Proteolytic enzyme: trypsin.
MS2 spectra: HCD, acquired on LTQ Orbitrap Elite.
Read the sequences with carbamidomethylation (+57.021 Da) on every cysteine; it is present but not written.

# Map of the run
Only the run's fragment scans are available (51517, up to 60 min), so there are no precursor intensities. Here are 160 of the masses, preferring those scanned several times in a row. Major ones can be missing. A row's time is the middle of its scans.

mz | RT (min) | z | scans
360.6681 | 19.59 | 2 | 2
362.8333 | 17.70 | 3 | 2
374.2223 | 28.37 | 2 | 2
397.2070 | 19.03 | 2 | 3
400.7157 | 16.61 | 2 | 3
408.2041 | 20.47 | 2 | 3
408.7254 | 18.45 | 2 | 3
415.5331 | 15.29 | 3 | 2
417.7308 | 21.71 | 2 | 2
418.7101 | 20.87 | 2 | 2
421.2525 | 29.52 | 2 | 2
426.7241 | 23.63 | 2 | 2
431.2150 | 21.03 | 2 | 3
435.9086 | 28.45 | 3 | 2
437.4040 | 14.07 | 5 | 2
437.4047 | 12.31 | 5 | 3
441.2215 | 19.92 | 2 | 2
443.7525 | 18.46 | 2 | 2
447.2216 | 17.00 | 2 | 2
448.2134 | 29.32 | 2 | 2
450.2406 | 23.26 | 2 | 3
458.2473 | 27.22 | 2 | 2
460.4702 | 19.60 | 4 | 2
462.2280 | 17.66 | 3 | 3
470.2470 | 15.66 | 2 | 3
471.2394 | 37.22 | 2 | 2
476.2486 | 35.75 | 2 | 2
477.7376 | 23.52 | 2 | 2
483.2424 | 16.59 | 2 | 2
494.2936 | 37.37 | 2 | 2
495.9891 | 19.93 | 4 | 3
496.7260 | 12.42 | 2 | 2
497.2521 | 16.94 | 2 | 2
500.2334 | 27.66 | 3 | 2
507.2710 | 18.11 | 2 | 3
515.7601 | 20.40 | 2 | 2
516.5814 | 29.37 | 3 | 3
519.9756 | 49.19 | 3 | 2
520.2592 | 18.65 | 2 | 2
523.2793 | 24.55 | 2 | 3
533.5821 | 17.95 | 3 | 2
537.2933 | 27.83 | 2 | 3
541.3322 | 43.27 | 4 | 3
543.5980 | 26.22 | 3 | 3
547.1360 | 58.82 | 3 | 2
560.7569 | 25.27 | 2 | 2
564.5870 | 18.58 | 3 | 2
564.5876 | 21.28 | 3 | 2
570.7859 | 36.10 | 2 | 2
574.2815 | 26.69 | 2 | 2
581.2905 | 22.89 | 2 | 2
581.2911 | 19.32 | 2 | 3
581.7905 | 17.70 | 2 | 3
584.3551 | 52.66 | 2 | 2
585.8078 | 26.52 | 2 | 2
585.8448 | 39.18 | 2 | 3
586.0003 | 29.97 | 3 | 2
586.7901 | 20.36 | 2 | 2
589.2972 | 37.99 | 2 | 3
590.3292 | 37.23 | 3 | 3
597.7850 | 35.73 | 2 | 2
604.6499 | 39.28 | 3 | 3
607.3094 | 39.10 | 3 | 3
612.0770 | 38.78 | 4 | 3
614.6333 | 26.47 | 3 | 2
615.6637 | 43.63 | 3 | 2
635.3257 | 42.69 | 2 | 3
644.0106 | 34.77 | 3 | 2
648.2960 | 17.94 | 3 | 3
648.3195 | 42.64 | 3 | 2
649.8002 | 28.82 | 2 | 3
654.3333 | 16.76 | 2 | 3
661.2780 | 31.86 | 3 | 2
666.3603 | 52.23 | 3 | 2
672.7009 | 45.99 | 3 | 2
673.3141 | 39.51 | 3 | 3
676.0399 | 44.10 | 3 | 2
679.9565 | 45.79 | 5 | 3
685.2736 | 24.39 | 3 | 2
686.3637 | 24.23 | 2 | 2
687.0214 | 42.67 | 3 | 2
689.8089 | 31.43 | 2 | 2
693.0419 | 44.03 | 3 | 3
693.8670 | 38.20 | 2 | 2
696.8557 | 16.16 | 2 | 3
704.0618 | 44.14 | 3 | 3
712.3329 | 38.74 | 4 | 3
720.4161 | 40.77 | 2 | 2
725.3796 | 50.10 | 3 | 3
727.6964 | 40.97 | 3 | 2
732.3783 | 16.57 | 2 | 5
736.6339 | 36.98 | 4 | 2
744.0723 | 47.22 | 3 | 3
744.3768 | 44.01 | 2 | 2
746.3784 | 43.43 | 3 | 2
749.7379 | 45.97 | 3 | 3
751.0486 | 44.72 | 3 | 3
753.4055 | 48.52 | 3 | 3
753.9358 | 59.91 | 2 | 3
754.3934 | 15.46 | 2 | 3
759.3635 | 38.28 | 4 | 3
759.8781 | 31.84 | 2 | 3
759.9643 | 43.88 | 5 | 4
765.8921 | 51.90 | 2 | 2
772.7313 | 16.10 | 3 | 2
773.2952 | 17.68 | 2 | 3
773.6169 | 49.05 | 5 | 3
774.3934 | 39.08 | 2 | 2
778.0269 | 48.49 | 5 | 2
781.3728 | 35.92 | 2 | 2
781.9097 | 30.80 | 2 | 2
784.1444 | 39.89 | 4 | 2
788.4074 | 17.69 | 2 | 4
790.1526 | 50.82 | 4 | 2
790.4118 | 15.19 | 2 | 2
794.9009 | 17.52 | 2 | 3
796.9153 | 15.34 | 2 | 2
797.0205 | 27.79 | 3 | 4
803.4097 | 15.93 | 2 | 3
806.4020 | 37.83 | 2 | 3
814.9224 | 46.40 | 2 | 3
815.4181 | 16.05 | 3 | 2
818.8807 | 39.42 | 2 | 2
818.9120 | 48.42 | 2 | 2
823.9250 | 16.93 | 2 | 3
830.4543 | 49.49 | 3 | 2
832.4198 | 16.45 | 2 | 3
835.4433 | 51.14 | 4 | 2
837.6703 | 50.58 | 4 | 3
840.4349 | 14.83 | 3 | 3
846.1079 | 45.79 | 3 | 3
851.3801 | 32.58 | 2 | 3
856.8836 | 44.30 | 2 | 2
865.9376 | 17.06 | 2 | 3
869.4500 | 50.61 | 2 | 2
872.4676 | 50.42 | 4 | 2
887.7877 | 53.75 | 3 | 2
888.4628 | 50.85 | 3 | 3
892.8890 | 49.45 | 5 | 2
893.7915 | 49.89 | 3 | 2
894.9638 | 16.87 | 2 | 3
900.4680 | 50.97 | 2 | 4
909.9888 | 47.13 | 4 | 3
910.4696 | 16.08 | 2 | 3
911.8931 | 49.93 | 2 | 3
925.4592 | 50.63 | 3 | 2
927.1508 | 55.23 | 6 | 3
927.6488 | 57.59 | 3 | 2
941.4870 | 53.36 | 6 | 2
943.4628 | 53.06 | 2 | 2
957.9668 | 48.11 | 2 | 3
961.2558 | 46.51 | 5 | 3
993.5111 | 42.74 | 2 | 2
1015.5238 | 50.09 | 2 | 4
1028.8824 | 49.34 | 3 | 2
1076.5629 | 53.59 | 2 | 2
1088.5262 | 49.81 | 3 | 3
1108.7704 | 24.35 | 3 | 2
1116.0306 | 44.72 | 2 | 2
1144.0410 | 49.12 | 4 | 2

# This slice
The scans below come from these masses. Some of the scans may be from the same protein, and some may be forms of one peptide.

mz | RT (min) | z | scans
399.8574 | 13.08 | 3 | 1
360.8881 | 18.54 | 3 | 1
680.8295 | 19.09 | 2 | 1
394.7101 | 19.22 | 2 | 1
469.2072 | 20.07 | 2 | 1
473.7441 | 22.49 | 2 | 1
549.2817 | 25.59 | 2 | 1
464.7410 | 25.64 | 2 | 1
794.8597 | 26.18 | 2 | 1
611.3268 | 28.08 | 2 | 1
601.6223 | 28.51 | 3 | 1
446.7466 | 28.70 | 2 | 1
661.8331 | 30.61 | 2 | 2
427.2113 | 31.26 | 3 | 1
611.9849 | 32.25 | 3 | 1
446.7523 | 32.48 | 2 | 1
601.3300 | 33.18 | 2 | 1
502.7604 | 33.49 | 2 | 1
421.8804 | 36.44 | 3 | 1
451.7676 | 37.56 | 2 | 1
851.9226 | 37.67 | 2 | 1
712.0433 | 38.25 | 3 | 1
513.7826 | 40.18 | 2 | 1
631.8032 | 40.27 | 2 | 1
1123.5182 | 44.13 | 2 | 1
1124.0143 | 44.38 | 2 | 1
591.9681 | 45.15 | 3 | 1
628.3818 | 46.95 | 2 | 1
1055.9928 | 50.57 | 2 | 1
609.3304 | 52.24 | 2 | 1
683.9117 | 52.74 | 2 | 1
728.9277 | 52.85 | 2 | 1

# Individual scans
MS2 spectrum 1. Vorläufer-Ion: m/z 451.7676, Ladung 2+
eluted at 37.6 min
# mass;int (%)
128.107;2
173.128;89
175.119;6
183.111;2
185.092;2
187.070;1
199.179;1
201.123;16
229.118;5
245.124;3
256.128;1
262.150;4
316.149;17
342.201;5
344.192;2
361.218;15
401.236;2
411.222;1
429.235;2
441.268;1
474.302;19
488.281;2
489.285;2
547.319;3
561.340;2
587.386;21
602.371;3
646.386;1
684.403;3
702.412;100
Possible identities:
1. SIDLLVSR 99%
Fragment matches:
y1 175.12
y2 262.15
y3 361.22
y4 474.30
y5 587.39
y6 702.41
b2 201.12
b3 316.15
b4 429.24
y2-NH3 245.12
y3-NH3 344.19
y6-H2O 684.40
b2-H2O 183.11
b4-H2O 411.22
a2 173.13
a4 401.24
internal ID 229.12
internal IDL 342.20
internal DLLV 441.27

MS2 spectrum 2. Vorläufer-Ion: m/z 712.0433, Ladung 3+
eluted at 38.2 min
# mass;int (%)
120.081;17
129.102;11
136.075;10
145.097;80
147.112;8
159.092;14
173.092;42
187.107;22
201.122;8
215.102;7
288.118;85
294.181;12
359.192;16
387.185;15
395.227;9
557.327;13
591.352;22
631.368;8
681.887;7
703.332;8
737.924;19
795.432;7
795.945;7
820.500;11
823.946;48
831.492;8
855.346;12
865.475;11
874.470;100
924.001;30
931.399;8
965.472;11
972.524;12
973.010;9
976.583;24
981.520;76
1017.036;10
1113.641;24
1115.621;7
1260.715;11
Possible identities:
1. TADVTGDLTFHGVTKPVTFK 99%
Fragment matches:
y1 147.11
y2 294.18
y3 395.23
y5 591.35
y7 820.50
y9 976.58
y10 1113.64
y10 2+ 557.33
y11 1260.72
y13 2+ 737.92
y14 2+ 795.43
y15 2+ 823.95
y16 2+ 874.47
y17 2+ 924.00
y18 2+ 981.52
y19 2+ 1017.04
b2 173.09
b3 288.12
b4 387.19
y1-H2O 129.10
y16-H2O 2+ 865.48
y18-H2O 2+ 972.52
y18-NH3 2+ 973.01
a2 145.10
a4 359.19
internal DV-CO 187.11
internal VT 201.12
internal DV 215.10
immonium F 120.08

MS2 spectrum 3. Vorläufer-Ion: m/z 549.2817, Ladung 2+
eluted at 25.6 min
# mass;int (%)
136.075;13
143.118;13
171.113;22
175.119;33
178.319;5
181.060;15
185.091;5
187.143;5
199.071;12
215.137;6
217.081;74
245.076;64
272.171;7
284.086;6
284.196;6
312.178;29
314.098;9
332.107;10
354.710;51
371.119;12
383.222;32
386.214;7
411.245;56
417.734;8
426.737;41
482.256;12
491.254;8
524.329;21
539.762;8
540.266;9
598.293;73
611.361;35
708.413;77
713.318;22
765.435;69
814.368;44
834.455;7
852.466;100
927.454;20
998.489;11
Possible identities:
1. VALTDPDNPR 99%
Fragment matches:
y1 175.12
y2 272.17
y3 386.21
y5 598.29
y6 713.32
y7 814.37
y8 927.45
y9 998.49
b2 171.11
b3 284.20
b5-H2O 482.26
a2 143.12

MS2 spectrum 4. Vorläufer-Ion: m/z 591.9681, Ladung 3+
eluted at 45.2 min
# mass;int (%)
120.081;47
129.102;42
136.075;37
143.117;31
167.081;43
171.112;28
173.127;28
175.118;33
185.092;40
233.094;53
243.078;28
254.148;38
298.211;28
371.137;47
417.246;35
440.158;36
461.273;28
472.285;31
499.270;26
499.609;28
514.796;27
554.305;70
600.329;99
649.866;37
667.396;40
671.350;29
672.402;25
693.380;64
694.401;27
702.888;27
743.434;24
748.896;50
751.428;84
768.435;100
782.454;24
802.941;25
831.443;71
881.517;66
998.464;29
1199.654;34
Possible identities:
1. EMQSVGNFLTLHIER 99%
Fragment matches:
y1 175.12
y3 417.25
y4 554.31
y5 667.40
y6 768.44
y7 881.52
y8 2+ 514.80
y10 1199.65
y10 2+ 600.33
y11 2+ 649.87
y12 2+ 693.38
y13-NH3 2+ 748.90
b2-H2O 243.08
b3-H2O 371.14
a2 233.09
immonium F 120.08

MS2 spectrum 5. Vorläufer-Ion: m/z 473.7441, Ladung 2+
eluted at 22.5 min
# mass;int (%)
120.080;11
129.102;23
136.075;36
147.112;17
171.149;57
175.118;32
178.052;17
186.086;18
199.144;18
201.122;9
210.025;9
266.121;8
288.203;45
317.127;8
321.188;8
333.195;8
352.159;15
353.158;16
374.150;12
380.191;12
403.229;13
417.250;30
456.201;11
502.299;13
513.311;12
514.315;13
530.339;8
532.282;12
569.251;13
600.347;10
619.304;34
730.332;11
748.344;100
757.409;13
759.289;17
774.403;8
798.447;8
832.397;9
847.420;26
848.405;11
Possible identities:
1. VVESDELR 99%
Fragment matches:
y1 175.12
y2 288.20
y3 417.25
y4 532.28
y5 619.30
y6 748.34
y7 847.42
b2 199.14
y6-H2O 730.33
a2 171.15

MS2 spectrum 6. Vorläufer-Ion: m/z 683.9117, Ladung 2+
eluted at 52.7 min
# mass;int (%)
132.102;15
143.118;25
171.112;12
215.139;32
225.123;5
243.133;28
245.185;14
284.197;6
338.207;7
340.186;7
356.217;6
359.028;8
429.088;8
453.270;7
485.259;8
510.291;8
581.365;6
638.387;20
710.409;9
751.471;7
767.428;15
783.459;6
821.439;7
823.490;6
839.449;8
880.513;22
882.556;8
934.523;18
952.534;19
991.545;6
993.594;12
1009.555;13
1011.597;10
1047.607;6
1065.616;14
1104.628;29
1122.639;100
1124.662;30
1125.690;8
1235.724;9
Possible identities:
1. ELLEKPEILGII 95%
Fragment matches:
y1 132.10
y2 245.19
y8 882.56
y9 1011.60
b2 243.13
b3 356.22
b4 485.26
b6 710.41
b7 839.45
b8 952.53
b9 1065.62
b10 1122.64
b11 1235.72
y3-H2O 284.20
y9-H2O 993.59
b2-H2O 225.12
b3-H2O 338.21
b7-H2O 821.44
b8-H2O 934.52
b9-H2O 1047.61
b10-H2O 1104.63
a2 215.14
internal LG-CO 143.12
internal LG 171.11
internal PEI 340.19
internal PEIL 453.27
internal PEILG 510.29

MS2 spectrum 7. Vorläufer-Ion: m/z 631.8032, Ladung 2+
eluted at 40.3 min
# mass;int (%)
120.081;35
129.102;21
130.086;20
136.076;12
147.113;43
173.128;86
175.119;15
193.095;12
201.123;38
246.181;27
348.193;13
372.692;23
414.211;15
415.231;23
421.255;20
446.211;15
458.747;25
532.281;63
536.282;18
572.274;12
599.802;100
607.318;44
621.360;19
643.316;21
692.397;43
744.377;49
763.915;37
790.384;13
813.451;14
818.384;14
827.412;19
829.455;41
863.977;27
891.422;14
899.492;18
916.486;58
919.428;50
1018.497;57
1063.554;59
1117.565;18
Possible identities:
1. [-17.0265]-QFIM[+15.9949]HADFVR 99%
Fragment matches:
y1 175.12
y3 421.26
y4 536.28
y5 607.32
y6 744.38
y6 2+ 372.69
y7 2+ 446.21
y7-CH4SO 827.41
y7-CH4SO 2+ 414.21
parent-CH4SO 2+ 599.80
immonium F 120.08

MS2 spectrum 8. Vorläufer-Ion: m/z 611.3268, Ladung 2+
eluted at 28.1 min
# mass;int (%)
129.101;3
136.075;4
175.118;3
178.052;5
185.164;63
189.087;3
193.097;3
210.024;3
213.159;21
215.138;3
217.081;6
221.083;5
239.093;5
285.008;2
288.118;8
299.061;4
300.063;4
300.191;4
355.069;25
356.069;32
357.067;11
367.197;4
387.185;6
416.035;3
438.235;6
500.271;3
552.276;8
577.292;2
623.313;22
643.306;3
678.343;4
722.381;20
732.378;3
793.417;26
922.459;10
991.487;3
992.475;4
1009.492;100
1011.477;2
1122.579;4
Possible identities:
1. VISEAVANAGYK 99%
Fragment matches:
y3 367.20
y4 438.24
y5 552.28
y6 623.31
y7 722.38
y8 793.42
y9 922.46
y10 1009.49
y11 1122.58
b2 213.16
b3 300.19
b5 500.27
y1-H2O 129.10
y10-H2O 991.49
a2 185.16
internal SE-CO 189.09
internal SE 217.08
internal SEA 288.12
internal SEAV 387.19
immonium Y 136.08

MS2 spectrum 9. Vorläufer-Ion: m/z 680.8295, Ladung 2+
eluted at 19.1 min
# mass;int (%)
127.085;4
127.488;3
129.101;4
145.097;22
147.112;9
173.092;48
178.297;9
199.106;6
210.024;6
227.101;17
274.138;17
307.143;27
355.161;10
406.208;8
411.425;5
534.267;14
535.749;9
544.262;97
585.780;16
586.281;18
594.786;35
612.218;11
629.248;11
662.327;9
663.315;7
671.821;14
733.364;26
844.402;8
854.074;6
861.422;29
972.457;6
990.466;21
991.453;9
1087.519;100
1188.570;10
Possible identities:
1. TATPEQAQQVCK 99%
Fragment matches:
y1 147.11
y2 307.14
y3 406.21
y4 534.27
y5 662.33
y6 733.36
y7 861.42
y8 990.47
y9 1087.52
y9 2+ 544.26
y10 1188.57
y10 2+ 594.79
b2 173.09
b3 274.14
y1-H2O 129.10
y7-NH3 844.40
y8-H2O 972.46
y9-NH3 2+ 535.75
y10-H2O 2+ 585.78
a2 145.10
parent-H2O 2+ 671.82
internal TP 199.11
internal PE 227.10
internal PEQ 355.16
y10-H2O 2+ 13C 586.28

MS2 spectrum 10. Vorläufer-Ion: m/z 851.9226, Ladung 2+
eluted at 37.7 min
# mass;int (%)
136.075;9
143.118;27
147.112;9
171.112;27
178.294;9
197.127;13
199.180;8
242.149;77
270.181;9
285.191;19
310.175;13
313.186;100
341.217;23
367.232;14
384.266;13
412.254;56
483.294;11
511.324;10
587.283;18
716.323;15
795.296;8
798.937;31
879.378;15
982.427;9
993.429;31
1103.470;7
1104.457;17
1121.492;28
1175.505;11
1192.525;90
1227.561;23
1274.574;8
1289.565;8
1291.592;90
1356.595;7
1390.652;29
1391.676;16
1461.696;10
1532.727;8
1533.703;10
Possible identities:
1. AVAAVVAQNYENYYK 99%
Fragment matches:
y1 147.11
y2 310.18
y4 587.28
y5 716.32
y6 879.38
y7 993.43
y8 1121.49
y9 1192.53
y10 1291.59
y11 1390.65
y12 1461.70
y13 1532.73
b2 171.11
b3 242.15
b4 313.19
b5 412.25
b6 511.32
y8-H2O 1103.47
y8-NH3 1104.46
y9-NH3 1175.51
y10-NH3 1274.57
a2 143.12
a4 285.19
internal AVV 270.18
internal VAAV 341.22
immonium Y 136.08

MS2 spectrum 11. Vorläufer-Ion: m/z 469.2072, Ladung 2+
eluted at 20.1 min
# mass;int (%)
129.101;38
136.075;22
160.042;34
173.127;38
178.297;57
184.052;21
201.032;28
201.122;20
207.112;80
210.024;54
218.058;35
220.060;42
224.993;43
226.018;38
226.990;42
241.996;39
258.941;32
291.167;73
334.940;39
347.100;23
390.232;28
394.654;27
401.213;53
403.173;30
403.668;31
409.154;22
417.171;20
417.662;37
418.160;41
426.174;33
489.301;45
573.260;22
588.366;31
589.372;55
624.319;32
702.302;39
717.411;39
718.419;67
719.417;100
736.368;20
Possible identities:
1. SFEGDPER picked at isotope +1 70%
Fragment matches:
y3 401.21
y5 573.26
y6 702.30
a2 207.11

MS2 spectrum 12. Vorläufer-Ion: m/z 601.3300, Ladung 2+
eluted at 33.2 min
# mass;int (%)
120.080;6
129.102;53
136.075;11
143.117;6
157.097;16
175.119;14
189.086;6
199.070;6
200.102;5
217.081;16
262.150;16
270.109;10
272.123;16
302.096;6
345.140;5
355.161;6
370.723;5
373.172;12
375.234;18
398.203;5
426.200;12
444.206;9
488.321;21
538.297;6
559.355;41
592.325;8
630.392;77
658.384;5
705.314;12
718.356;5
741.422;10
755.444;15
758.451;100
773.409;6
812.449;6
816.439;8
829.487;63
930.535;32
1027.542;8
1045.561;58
Possible identities:
1. GVDTAQAALLSR 70%
Fragment matches:
y1 175.12
y2 262.15
y3 375.23
y4 488.32
y5 559.36
y6 630.39
y7 758.45
y8 829.49
y9 930.54
y10 1045.56
b2 157.10
b3 272.12
b4 373.17
b5 444.21
b11 1027.54
y7-NH3 741.42
y7-H2O 2+ 370.72
b4-H2O 355.16
b5-H2O 426.20
a2 129.10
parent-H2O 2+ 592.33
internal DT-CO 189.09
internal DT-H2O 199.07
internal AQ 200.10
internal DT 217.08

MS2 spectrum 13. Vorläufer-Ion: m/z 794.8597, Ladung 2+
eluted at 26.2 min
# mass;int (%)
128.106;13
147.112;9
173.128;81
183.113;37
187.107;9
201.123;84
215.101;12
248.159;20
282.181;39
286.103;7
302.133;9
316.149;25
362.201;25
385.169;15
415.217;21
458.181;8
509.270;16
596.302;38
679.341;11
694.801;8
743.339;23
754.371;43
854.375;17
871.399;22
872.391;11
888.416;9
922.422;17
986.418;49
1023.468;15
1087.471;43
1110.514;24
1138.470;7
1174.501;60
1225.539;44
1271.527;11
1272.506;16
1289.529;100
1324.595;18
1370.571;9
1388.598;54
Possible identities:
1. VTVDSTDQM[+15.9949]SFNTK 99%
Fragment matches:
y1 147.11
y2 248.16
y3 362.20
y4 509.27
y5 596.30
y6 743.34
y7 871.40
y8 986.42
y9 1087.47
y10 1174.50
y11 1289.53
y12 1388.60
y12 2+ 694.80
b2 201.12
b4 415.22
y6-CH4SO 679.34
y7-NH3 854.38
y8-CH4SO 922.42
y9-CH4SO 1023.47
y11-H2O 1271.53
y11-NH3 1272.51
y12-CH4SO 1324.60
y12-H2O 1370.57
b2-H2O 183.11
b3-H2O 282.18
a2 173.13
internal VD-CO 187.11
internal VD 215.10
internal VDS 302.13
internal TVD 316.15

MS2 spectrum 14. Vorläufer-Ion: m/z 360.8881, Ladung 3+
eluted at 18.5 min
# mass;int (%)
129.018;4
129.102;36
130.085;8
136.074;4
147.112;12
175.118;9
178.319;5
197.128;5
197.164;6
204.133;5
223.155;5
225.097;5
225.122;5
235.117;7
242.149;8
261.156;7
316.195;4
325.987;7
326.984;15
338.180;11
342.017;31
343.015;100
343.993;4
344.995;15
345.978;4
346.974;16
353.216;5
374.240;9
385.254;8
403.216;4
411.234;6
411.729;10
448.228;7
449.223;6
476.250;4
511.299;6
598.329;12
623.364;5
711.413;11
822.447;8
Possible identities:
1. KIQLSHLNK 99%
Fragment matches:
y1 147.11
y2 261.16
y3 374.24
y4 511.30
y5 598.33
y6 711.41
y1-H2O 129.10
y1-NH3 130.09
y7-NH3 822.45
y7-H2O 2+ 411.23
y7-NH3 2+ 411.73
b3-NH3 353.22
internal LSH 338.18

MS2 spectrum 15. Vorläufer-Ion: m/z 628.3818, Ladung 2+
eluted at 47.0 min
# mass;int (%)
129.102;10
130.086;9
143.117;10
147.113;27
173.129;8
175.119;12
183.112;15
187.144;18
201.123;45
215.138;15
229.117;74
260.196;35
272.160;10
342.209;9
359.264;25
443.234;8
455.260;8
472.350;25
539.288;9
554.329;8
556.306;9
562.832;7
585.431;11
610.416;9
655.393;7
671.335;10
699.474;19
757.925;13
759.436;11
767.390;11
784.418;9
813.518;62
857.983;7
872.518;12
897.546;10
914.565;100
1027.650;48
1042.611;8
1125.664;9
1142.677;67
Possible identities:
1. IDLTNNILVIK 99%
Fragment matches:
y1 147.11
y2 260.20
y3 359.26
y4 472.35
y5 585.43
y6 699.47
y7 813.52
y8 914.57
y9 1027.65
y10 1142.68
b2 229.12
b6 671.34
b7 784.42
y1-H2O 129.10
y1-NH3 130.09
y8-NH3 897.55
y10-H2O 2+ 562.83
b7-NH3 767.39
a2 201.12
internal LT-CO 187.14
internal LT 215.14
internal NNIL 455.26

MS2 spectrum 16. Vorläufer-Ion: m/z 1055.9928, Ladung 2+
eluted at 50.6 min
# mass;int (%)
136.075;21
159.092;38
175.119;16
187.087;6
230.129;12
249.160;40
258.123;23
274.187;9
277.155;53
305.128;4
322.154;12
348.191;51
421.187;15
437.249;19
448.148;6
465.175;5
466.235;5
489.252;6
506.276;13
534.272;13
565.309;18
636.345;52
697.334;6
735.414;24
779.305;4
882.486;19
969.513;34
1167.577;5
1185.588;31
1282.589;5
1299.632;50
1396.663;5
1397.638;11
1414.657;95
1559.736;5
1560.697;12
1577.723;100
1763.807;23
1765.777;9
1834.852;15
Possible identities:
1. LYAWYDNESSFVAQYVR 99%
Fragment matches:
y1 175.12
y2 274.19
y3 437.25
y4 565.31
y5 636.35
y6 735.41
y7 882.49
y8 969.51
y10 1185.59
y11 1299.63
y12 1414.66
y13 1577.72
y14 1763.81
y15 1834.85
b2 277.16
b3 348.19
b4 534.27
b5 697.33
y10-H2O 1167.58
y12-NH3 1397.64
y13-NH3 1560.70
a2 249.16
a4 506.28
internal AW-CO 230.13
internal AW 258.12
internal YAW 421.19
internal WYD 465.18
immonium Y 136.08
immonium W 159.09

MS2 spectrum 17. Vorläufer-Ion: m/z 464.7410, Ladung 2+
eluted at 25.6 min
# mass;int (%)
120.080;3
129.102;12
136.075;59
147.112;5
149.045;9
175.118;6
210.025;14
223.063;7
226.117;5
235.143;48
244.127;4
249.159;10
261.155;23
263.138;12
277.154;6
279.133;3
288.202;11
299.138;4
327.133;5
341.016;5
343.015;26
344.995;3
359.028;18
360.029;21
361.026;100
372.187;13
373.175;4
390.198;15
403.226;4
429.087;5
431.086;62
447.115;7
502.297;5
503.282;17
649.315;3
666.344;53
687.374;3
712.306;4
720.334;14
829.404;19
Possible identities:
1. VYYIENK 99%
Fragment matches:
y1 147.11
y2 261.16
y3 390.20
y4 503.28
y5 666.34
y6 829.40
b2 263.14
y1-H2O 129.10
y2-NH3 244.13
y3-H2O 372.19
y3-NH3 373.18
y5-NH3 649.32
a2 235.14
internal YI-CO 249.16
internal YI 277.15
internal YY-CO 299.14
internal YY 327.13
immonium Y 136.08

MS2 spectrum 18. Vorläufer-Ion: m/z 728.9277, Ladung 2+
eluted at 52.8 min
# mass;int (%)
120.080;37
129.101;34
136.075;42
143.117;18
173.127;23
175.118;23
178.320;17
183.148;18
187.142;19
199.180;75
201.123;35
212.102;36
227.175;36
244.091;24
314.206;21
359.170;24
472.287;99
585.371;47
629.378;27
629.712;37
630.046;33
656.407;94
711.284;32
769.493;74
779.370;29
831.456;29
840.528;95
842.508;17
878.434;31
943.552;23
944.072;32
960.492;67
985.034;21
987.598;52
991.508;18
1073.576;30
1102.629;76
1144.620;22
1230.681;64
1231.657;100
Possible identities:
1. LIQDFALALPSLR 99%
Fragment matches:
y1 175.12
y4 472.29
y5 585.37
y6 656.41
y7 769.49
y8 840.53
y9 987.60
y10 1102.63
y11 1230.68
b2 227.18
a2 199.18
internal SL-CO 173.13
internal SL 201.12
internal QD 244.09
immonium F 120.08

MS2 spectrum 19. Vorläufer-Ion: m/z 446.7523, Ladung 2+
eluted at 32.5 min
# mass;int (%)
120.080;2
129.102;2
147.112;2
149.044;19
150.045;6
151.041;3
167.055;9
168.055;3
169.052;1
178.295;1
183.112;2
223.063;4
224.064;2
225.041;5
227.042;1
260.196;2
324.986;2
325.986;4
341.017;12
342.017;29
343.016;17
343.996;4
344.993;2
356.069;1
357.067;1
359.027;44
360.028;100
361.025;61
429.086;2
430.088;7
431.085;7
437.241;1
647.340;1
Possible identities:
1. QVQFELK picked at isotope +1 25%
Fragment matches:
y1 147.11
y2 260.20
y1-H2O 129.10
y5-NH3 647.34
parent-H2O 2+ 437.24
immonium F 120.08

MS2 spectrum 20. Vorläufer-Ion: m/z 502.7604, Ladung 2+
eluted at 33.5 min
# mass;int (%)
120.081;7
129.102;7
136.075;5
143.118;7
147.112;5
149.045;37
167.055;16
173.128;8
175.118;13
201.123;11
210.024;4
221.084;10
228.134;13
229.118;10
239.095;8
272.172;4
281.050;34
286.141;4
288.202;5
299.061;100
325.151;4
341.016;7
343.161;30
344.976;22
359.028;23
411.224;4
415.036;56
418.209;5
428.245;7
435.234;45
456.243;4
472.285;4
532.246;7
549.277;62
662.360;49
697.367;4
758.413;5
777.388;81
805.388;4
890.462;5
Possible identities:
1. GGLDINPYR 99%
Fragment matches:
y1 175.12
y3 435.23
y4 549.28
y5 662.36
y6 777.39
b3 228.13
b4 343.16
b5 456.24
y3-NH3 418.21
y4-NH3 532.25
b4-H2O 325.15
internal LD-CO 201.12
internal LD 229.12
internal GLD 286.14
immonium Y 136.08

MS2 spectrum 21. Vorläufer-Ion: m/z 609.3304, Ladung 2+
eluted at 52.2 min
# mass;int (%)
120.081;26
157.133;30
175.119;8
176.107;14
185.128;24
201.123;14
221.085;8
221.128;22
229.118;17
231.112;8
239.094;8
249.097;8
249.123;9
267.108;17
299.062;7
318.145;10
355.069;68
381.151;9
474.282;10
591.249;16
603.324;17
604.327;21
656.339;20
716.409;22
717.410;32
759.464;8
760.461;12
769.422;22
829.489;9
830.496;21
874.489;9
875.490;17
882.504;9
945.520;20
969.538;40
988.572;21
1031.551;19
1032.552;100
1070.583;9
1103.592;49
Possible identities:
1. FTSLITNFFK 99%
Fragment matches:
y5 656.34
y6 769.42
y7 882.50
y8 969.54
y9 1070.58
b2 249.12
b2-H2O 231.11
b3-H2O 318.15
a2 221.13
immonium F 120.08
Looks chimeric with: LASDLLEWIR, 2+, precursor 608.34. Ions: y1 175.12, b2 185.13, y3 474.28, y4 603.32, y5 716.41, y6 829.49, y8 1031.55

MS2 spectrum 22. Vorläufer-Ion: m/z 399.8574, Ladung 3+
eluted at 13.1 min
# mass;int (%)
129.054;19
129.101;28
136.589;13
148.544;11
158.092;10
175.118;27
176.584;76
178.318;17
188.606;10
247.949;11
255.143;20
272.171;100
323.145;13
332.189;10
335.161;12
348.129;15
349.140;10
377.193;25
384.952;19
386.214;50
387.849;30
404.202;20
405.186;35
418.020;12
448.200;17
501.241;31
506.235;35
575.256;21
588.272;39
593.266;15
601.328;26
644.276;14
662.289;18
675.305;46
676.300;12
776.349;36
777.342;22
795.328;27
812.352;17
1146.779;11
Possible identities:
1. QGVHTSSDNPR 98%
Fragment matches:
y1 175.12
y2 272.17
y2 2+ 136.59
y3 386.21
y4 501.24
y5 588.27
y6 675.31
y7 776.35
b8 812.35
y2-NH3 255.14
y8-H2O 2+ 448.20
b4-H2O 404.20
b4-NH3 405.19
b5-NH3 506.24
b6-NH3 593.27
b8-NH3 795.33
a2 158.09

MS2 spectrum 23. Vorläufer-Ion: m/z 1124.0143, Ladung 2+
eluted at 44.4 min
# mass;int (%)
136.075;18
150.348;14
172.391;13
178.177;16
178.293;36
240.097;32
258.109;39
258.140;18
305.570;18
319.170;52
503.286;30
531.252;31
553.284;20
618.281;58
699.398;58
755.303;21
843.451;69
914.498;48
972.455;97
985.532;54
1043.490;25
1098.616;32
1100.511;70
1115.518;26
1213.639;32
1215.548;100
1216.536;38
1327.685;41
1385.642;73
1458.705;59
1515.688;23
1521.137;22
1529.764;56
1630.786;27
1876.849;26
Possible identities:
1. EQITNFEGLN[+0.9840]GAPAWSPDGSR 99%
Fragment matches:
y3 319.17
y5 531.25
y6 618.28
y9 972.46
y10 1043.49
y11 1100.51
y12 1215.55
y14 1385.64
y18 1876.85
b2 258.11
b2-H2O 240.10
parent-NH3 2+ 1115.52

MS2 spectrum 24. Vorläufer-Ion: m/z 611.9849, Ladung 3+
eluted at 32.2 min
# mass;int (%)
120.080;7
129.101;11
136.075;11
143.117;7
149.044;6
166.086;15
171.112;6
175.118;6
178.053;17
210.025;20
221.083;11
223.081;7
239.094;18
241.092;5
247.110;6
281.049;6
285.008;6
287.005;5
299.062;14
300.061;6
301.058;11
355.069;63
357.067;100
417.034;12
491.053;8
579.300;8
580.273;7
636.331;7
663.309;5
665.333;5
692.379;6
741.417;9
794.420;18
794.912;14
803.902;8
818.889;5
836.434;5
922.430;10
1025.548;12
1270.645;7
Possible identities:
1. VM[+15.9949]GFIGGTADKPAPITDK 60%
Fragment matches:
y7 741.42
y13 1270.65
y14 2+ 692.38
y16 2+ 794.42
b2 247.11
y1-H2O 129.10
immonium F 120.08

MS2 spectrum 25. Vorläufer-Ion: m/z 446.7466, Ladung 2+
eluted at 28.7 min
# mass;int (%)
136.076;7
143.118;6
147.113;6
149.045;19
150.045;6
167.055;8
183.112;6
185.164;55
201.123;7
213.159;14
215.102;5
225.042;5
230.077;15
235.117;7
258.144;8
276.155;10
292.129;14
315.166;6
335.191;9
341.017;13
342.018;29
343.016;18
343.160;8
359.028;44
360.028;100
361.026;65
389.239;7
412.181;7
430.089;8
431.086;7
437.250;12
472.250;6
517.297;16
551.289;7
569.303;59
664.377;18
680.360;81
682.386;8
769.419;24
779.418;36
Possible identities:
1. LDNIVYR 90%
Fragment matches:
y3 437.25
y5 664.38
y6 779.42
b3 343.16
a2 201.12
a3 315.17
immonium Y 136.08

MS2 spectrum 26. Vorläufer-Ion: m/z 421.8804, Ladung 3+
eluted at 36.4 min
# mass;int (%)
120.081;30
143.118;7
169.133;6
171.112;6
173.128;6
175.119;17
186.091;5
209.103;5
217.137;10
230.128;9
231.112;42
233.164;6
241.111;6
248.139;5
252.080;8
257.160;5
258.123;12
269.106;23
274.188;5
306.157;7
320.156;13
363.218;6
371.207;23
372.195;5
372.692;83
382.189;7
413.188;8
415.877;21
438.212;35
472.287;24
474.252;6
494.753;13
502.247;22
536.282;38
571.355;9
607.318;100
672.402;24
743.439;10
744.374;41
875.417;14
Compared with scan 7, this peptide measures about 1.03 Da heavier. The peaks in common include that scan's y1, y4, y5, y6 and y6 2+.
Possible identities:
1. QFIMHADFVR 99%
Fragment matches:
y1 175.12
y2 274.19
y4 536.28
y5 607.32
y6 744.37
y6 2+ 372.69
y7 875.42
y7 2+ 438.21
y8 2+ 494.75
y2-NH3 257.16
b2-H2O 258.12
b3-H2O 371.21
b4-H2O 502.25
b5-H2O 2+ 320.16
b7-H2O 2+ 413.19
a2 248.14
parent-H2O 3+ 415.88
internal HA 209.10
internal MH-CO 241.11
internal MH 269.11
internal IMH 382.19
immonium F 120.08
Looks chimeric with: VATVSLPR, 2+, precursor 421.76. Ions: b2 171.11, y4 472.29, y5 571.36, y6 672.40, y7 743.44

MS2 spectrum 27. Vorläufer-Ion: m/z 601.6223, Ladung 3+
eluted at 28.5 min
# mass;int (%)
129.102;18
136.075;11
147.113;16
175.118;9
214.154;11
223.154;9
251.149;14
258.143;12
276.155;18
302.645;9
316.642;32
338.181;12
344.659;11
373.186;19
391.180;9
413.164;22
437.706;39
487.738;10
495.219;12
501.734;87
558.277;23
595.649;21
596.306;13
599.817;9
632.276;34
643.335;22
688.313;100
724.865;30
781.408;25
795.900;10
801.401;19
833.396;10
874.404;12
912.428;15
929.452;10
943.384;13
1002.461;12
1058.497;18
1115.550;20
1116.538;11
Possible identities:
1. HLDEHLEQLPAEDEK 99%
Fragment matches:
y1 147.11
y2 276.16
y3 391.18
y6 688.31
y6 2+ 344.66
y7 801.40
y8 929.45
y9 1058.50
y14 2+ 833.40
b2 251.15
b4 495.22
b5 632.28
b5 2+ 316.64
b6 2+ 373.19
b7 874.40
b7 2+ 437.71
b8 1002.46
b8 2+ 501.73
b9 1115.55
b9 2+ 558.28
y1-H2O 129.10
y2-H2O 258.14
y8-NH3 912.43
a2 223.15
a3 338.18
internal PAED 413.16

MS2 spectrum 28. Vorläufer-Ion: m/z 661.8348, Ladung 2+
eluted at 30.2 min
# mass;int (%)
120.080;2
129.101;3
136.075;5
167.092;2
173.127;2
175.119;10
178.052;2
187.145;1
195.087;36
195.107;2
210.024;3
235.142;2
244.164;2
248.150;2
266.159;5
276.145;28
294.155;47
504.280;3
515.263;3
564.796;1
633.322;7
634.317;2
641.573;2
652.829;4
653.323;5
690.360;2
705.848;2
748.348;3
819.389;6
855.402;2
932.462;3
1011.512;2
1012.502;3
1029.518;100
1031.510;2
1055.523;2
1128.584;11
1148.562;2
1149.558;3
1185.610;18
Possible identities:
1. HGVPLADETLDR 99%
Fragment matches:
y1 175.12
y4 504.28
y5 633.32
y6 748.35
y8 932.46
y9 1029.52
y9 2+ 515.26
y10 1128.58
y10 2+ 564.80
y11 1185.61
b2 195.09
b3 294.16
b7 690.36
b8 819.39
b11 1148.56
y9-H2O 1011.51
y9-NH3 1012.50
b3-H2O 276.15
a2 167.09
a3 266.16
parent-H2O 2+ 652.83
parent-NH3 2+ 653.32
b11 13C 1149.56

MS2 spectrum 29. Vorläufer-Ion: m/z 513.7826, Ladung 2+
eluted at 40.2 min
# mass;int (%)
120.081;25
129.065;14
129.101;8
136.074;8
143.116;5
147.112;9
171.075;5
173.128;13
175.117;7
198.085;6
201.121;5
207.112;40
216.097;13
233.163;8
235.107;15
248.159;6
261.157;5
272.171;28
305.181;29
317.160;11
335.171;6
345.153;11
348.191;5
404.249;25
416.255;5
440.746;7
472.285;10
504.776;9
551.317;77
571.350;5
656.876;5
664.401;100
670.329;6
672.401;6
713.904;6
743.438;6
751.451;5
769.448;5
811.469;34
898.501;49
Possible identities:
1. GASFIFVGTK 99%
Fragment matches:
y1 147.11
y2 248.16
y3 305.18
y4 404.25
y5 551.32
y6 664.40
y7 811.47
y8 898.50
b2 129.07
b3 216.10
y1-H2O 129.10
y8-H2O 2+ 440.75
b3-H2O 198.09
b4-H2O 345.15
parent-H2O 2+ 504.78
internal SF-CO 207.11
internal FI-CO 233.16
internal SF 235.11
internal FI 261.16
internal SFI 348.19
immonium F 120.08

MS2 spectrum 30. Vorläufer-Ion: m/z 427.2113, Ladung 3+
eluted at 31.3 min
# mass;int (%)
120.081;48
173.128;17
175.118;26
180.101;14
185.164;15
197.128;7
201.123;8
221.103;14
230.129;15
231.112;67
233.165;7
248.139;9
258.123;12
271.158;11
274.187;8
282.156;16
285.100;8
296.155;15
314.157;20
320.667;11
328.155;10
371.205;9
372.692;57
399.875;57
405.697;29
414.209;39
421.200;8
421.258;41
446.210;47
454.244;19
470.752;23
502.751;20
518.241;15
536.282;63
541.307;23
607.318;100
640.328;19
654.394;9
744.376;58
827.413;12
Compared with scan 26, the neutral mass is about 15.99 Da heavier. Shared peaks include that scan's y1, y2, y4, y5, y6 and y6 2+. Shifted by that mass, divided by the ion's charge: scan 26's y7 2+ to 446.21, y8 2+ to 502.75.
Possible identities:
1. QFIM[+15.9949]HADFVR 99%
Fragment matches:
y1 175.12
y2 274.19
y3 421.26
y4 536.28
y5 607.32
y6 744.38
y6 2+ 372.69
y7 2+ 446.21
y8 2+ 502.75
y7-CH4SO 827.41
y7-CH4SO 2+ 414.21
y8-CH4SO 2+ 470.75
b2-H2O 258.12
b3-H2O 371.21
b4-H2O 518.24
b5-H2O 2+ 328.16
a2 248.14
internal M[+15.9949]H 285.10
immonium F 120.08

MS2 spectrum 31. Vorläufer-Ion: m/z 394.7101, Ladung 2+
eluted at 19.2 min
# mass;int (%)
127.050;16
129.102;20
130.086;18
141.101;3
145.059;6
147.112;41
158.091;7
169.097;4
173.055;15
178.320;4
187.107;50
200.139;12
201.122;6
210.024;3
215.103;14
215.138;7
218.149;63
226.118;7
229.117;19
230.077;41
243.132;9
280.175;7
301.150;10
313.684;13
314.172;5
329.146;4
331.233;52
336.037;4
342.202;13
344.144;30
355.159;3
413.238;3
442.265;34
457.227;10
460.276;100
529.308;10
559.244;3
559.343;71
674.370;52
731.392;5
Possible identities:
1. GGDVELAK 99%
Fragment matches:
y1 147.11
y2 218.15
y3 331.23
y4 460.28
y5 559.34
y5 2+ 280.18
y6 674.37
y7 731.39
b3 230.08
b4 329.15
y1-H2O 129.10
y1-NH3 130.09
y2-H2O 200.14
y2-NH3 201.12
y4-H2O 442.27
a4 301.15
internal GD-CO 145.06
internal GD 173.06
internal DV-CO 187.11
internal DV 215.10
internal EL-CO 215.14
internal VE 229.12
internal EL 243.13
internal ELA 314.17
internal VEL 342.20
internal DVE 344.14
internal VELA 413.24
internal DVEL 457.23

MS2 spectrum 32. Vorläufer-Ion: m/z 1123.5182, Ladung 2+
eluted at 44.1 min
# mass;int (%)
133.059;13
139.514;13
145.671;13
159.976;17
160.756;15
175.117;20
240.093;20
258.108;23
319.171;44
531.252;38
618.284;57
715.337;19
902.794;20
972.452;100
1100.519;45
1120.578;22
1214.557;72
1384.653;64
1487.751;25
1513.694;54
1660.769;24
Relative to scan 23, this peptide measures about 0.99 Da lighter. The peaks in common include that scan's b2, y3, y5, y6, y9 and y11. Moved by the same mass: scan 23's y12 to 1214.56, y14 to 1384.65.
Possible identities:
1. EQITNFEGLNGAPAWSPDGSR 90%
Fragment matches:
y1 175.12
y3 319.17
y5 531.25
y6 618.28
y9 972.45
y11 1100.52
y12 1214.56
y14 1384.65
y15 1513.69
y16 1660.77
b2 258.11
b2-H2O 240.09
b6-H2O 715.34

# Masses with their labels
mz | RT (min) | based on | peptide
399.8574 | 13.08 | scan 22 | QGVHTSSDNPR
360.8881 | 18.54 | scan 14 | KIQLSHLNK
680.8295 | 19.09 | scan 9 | TATPEQAQQVCK
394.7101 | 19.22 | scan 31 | GGDVELAK
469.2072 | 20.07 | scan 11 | SFEGDPER picked at isotope +1 (uncertain)
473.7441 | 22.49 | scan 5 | VVESDELR
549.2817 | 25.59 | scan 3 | VALTDPDNPR
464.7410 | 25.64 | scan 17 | VYYIENK
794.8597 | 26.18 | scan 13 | VTVDSTDQM[+15.9949]SFNTK
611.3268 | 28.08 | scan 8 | VISEAVANAGYK
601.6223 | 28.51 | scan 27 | HLDEHLEQLPAEDEK
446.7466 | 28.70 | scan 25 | LDNIVYR
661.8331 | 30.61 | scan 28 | HGVPLADETLDR
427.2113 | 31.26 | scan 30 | QFIM[+15.9949]HADFVR
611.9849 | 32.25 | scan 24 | VM[+15.9949]GFIGGTADKPAPITDK (uncertain)
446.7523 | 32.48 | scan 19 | QVQFELK picked at isotope +1 (only a guess)
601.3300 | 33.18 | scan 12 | GVDTAQAALLSR (uncertain)
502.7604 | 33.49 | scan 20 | GGLDINPYR
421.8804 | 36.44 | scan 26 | QFIMHADFVR
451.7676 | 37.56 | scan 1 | SIDLLVSR
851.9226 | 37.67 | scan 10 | AVAAVVAQNYENYYK
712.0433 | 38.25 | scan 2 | TADVTGDLTFHGVTKPVTFK
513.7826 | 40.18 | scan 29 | GASFIFVGTK
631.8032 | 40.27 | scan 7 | [-17.0265]-QFIM[+15.9949]HADFVR
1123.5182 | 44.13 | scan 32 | EQITNFEGLNGAPAWSPDGSR
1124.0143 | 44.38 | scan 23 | EQITNFEGLN[+0.9840]GAPAWSPDGSR
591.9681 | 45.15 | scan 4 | EMQSVGNFLTLHIER
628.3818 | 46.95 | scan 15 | IDLTNNILVIK
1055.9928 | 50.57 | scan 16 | LYAWYDNESSFVAQYVR
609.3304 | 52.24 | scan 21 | FTSLITNFFK
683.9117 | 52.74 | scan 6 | ELLEKPEILGII
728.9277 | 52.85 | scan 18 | LIQDFALALPSLR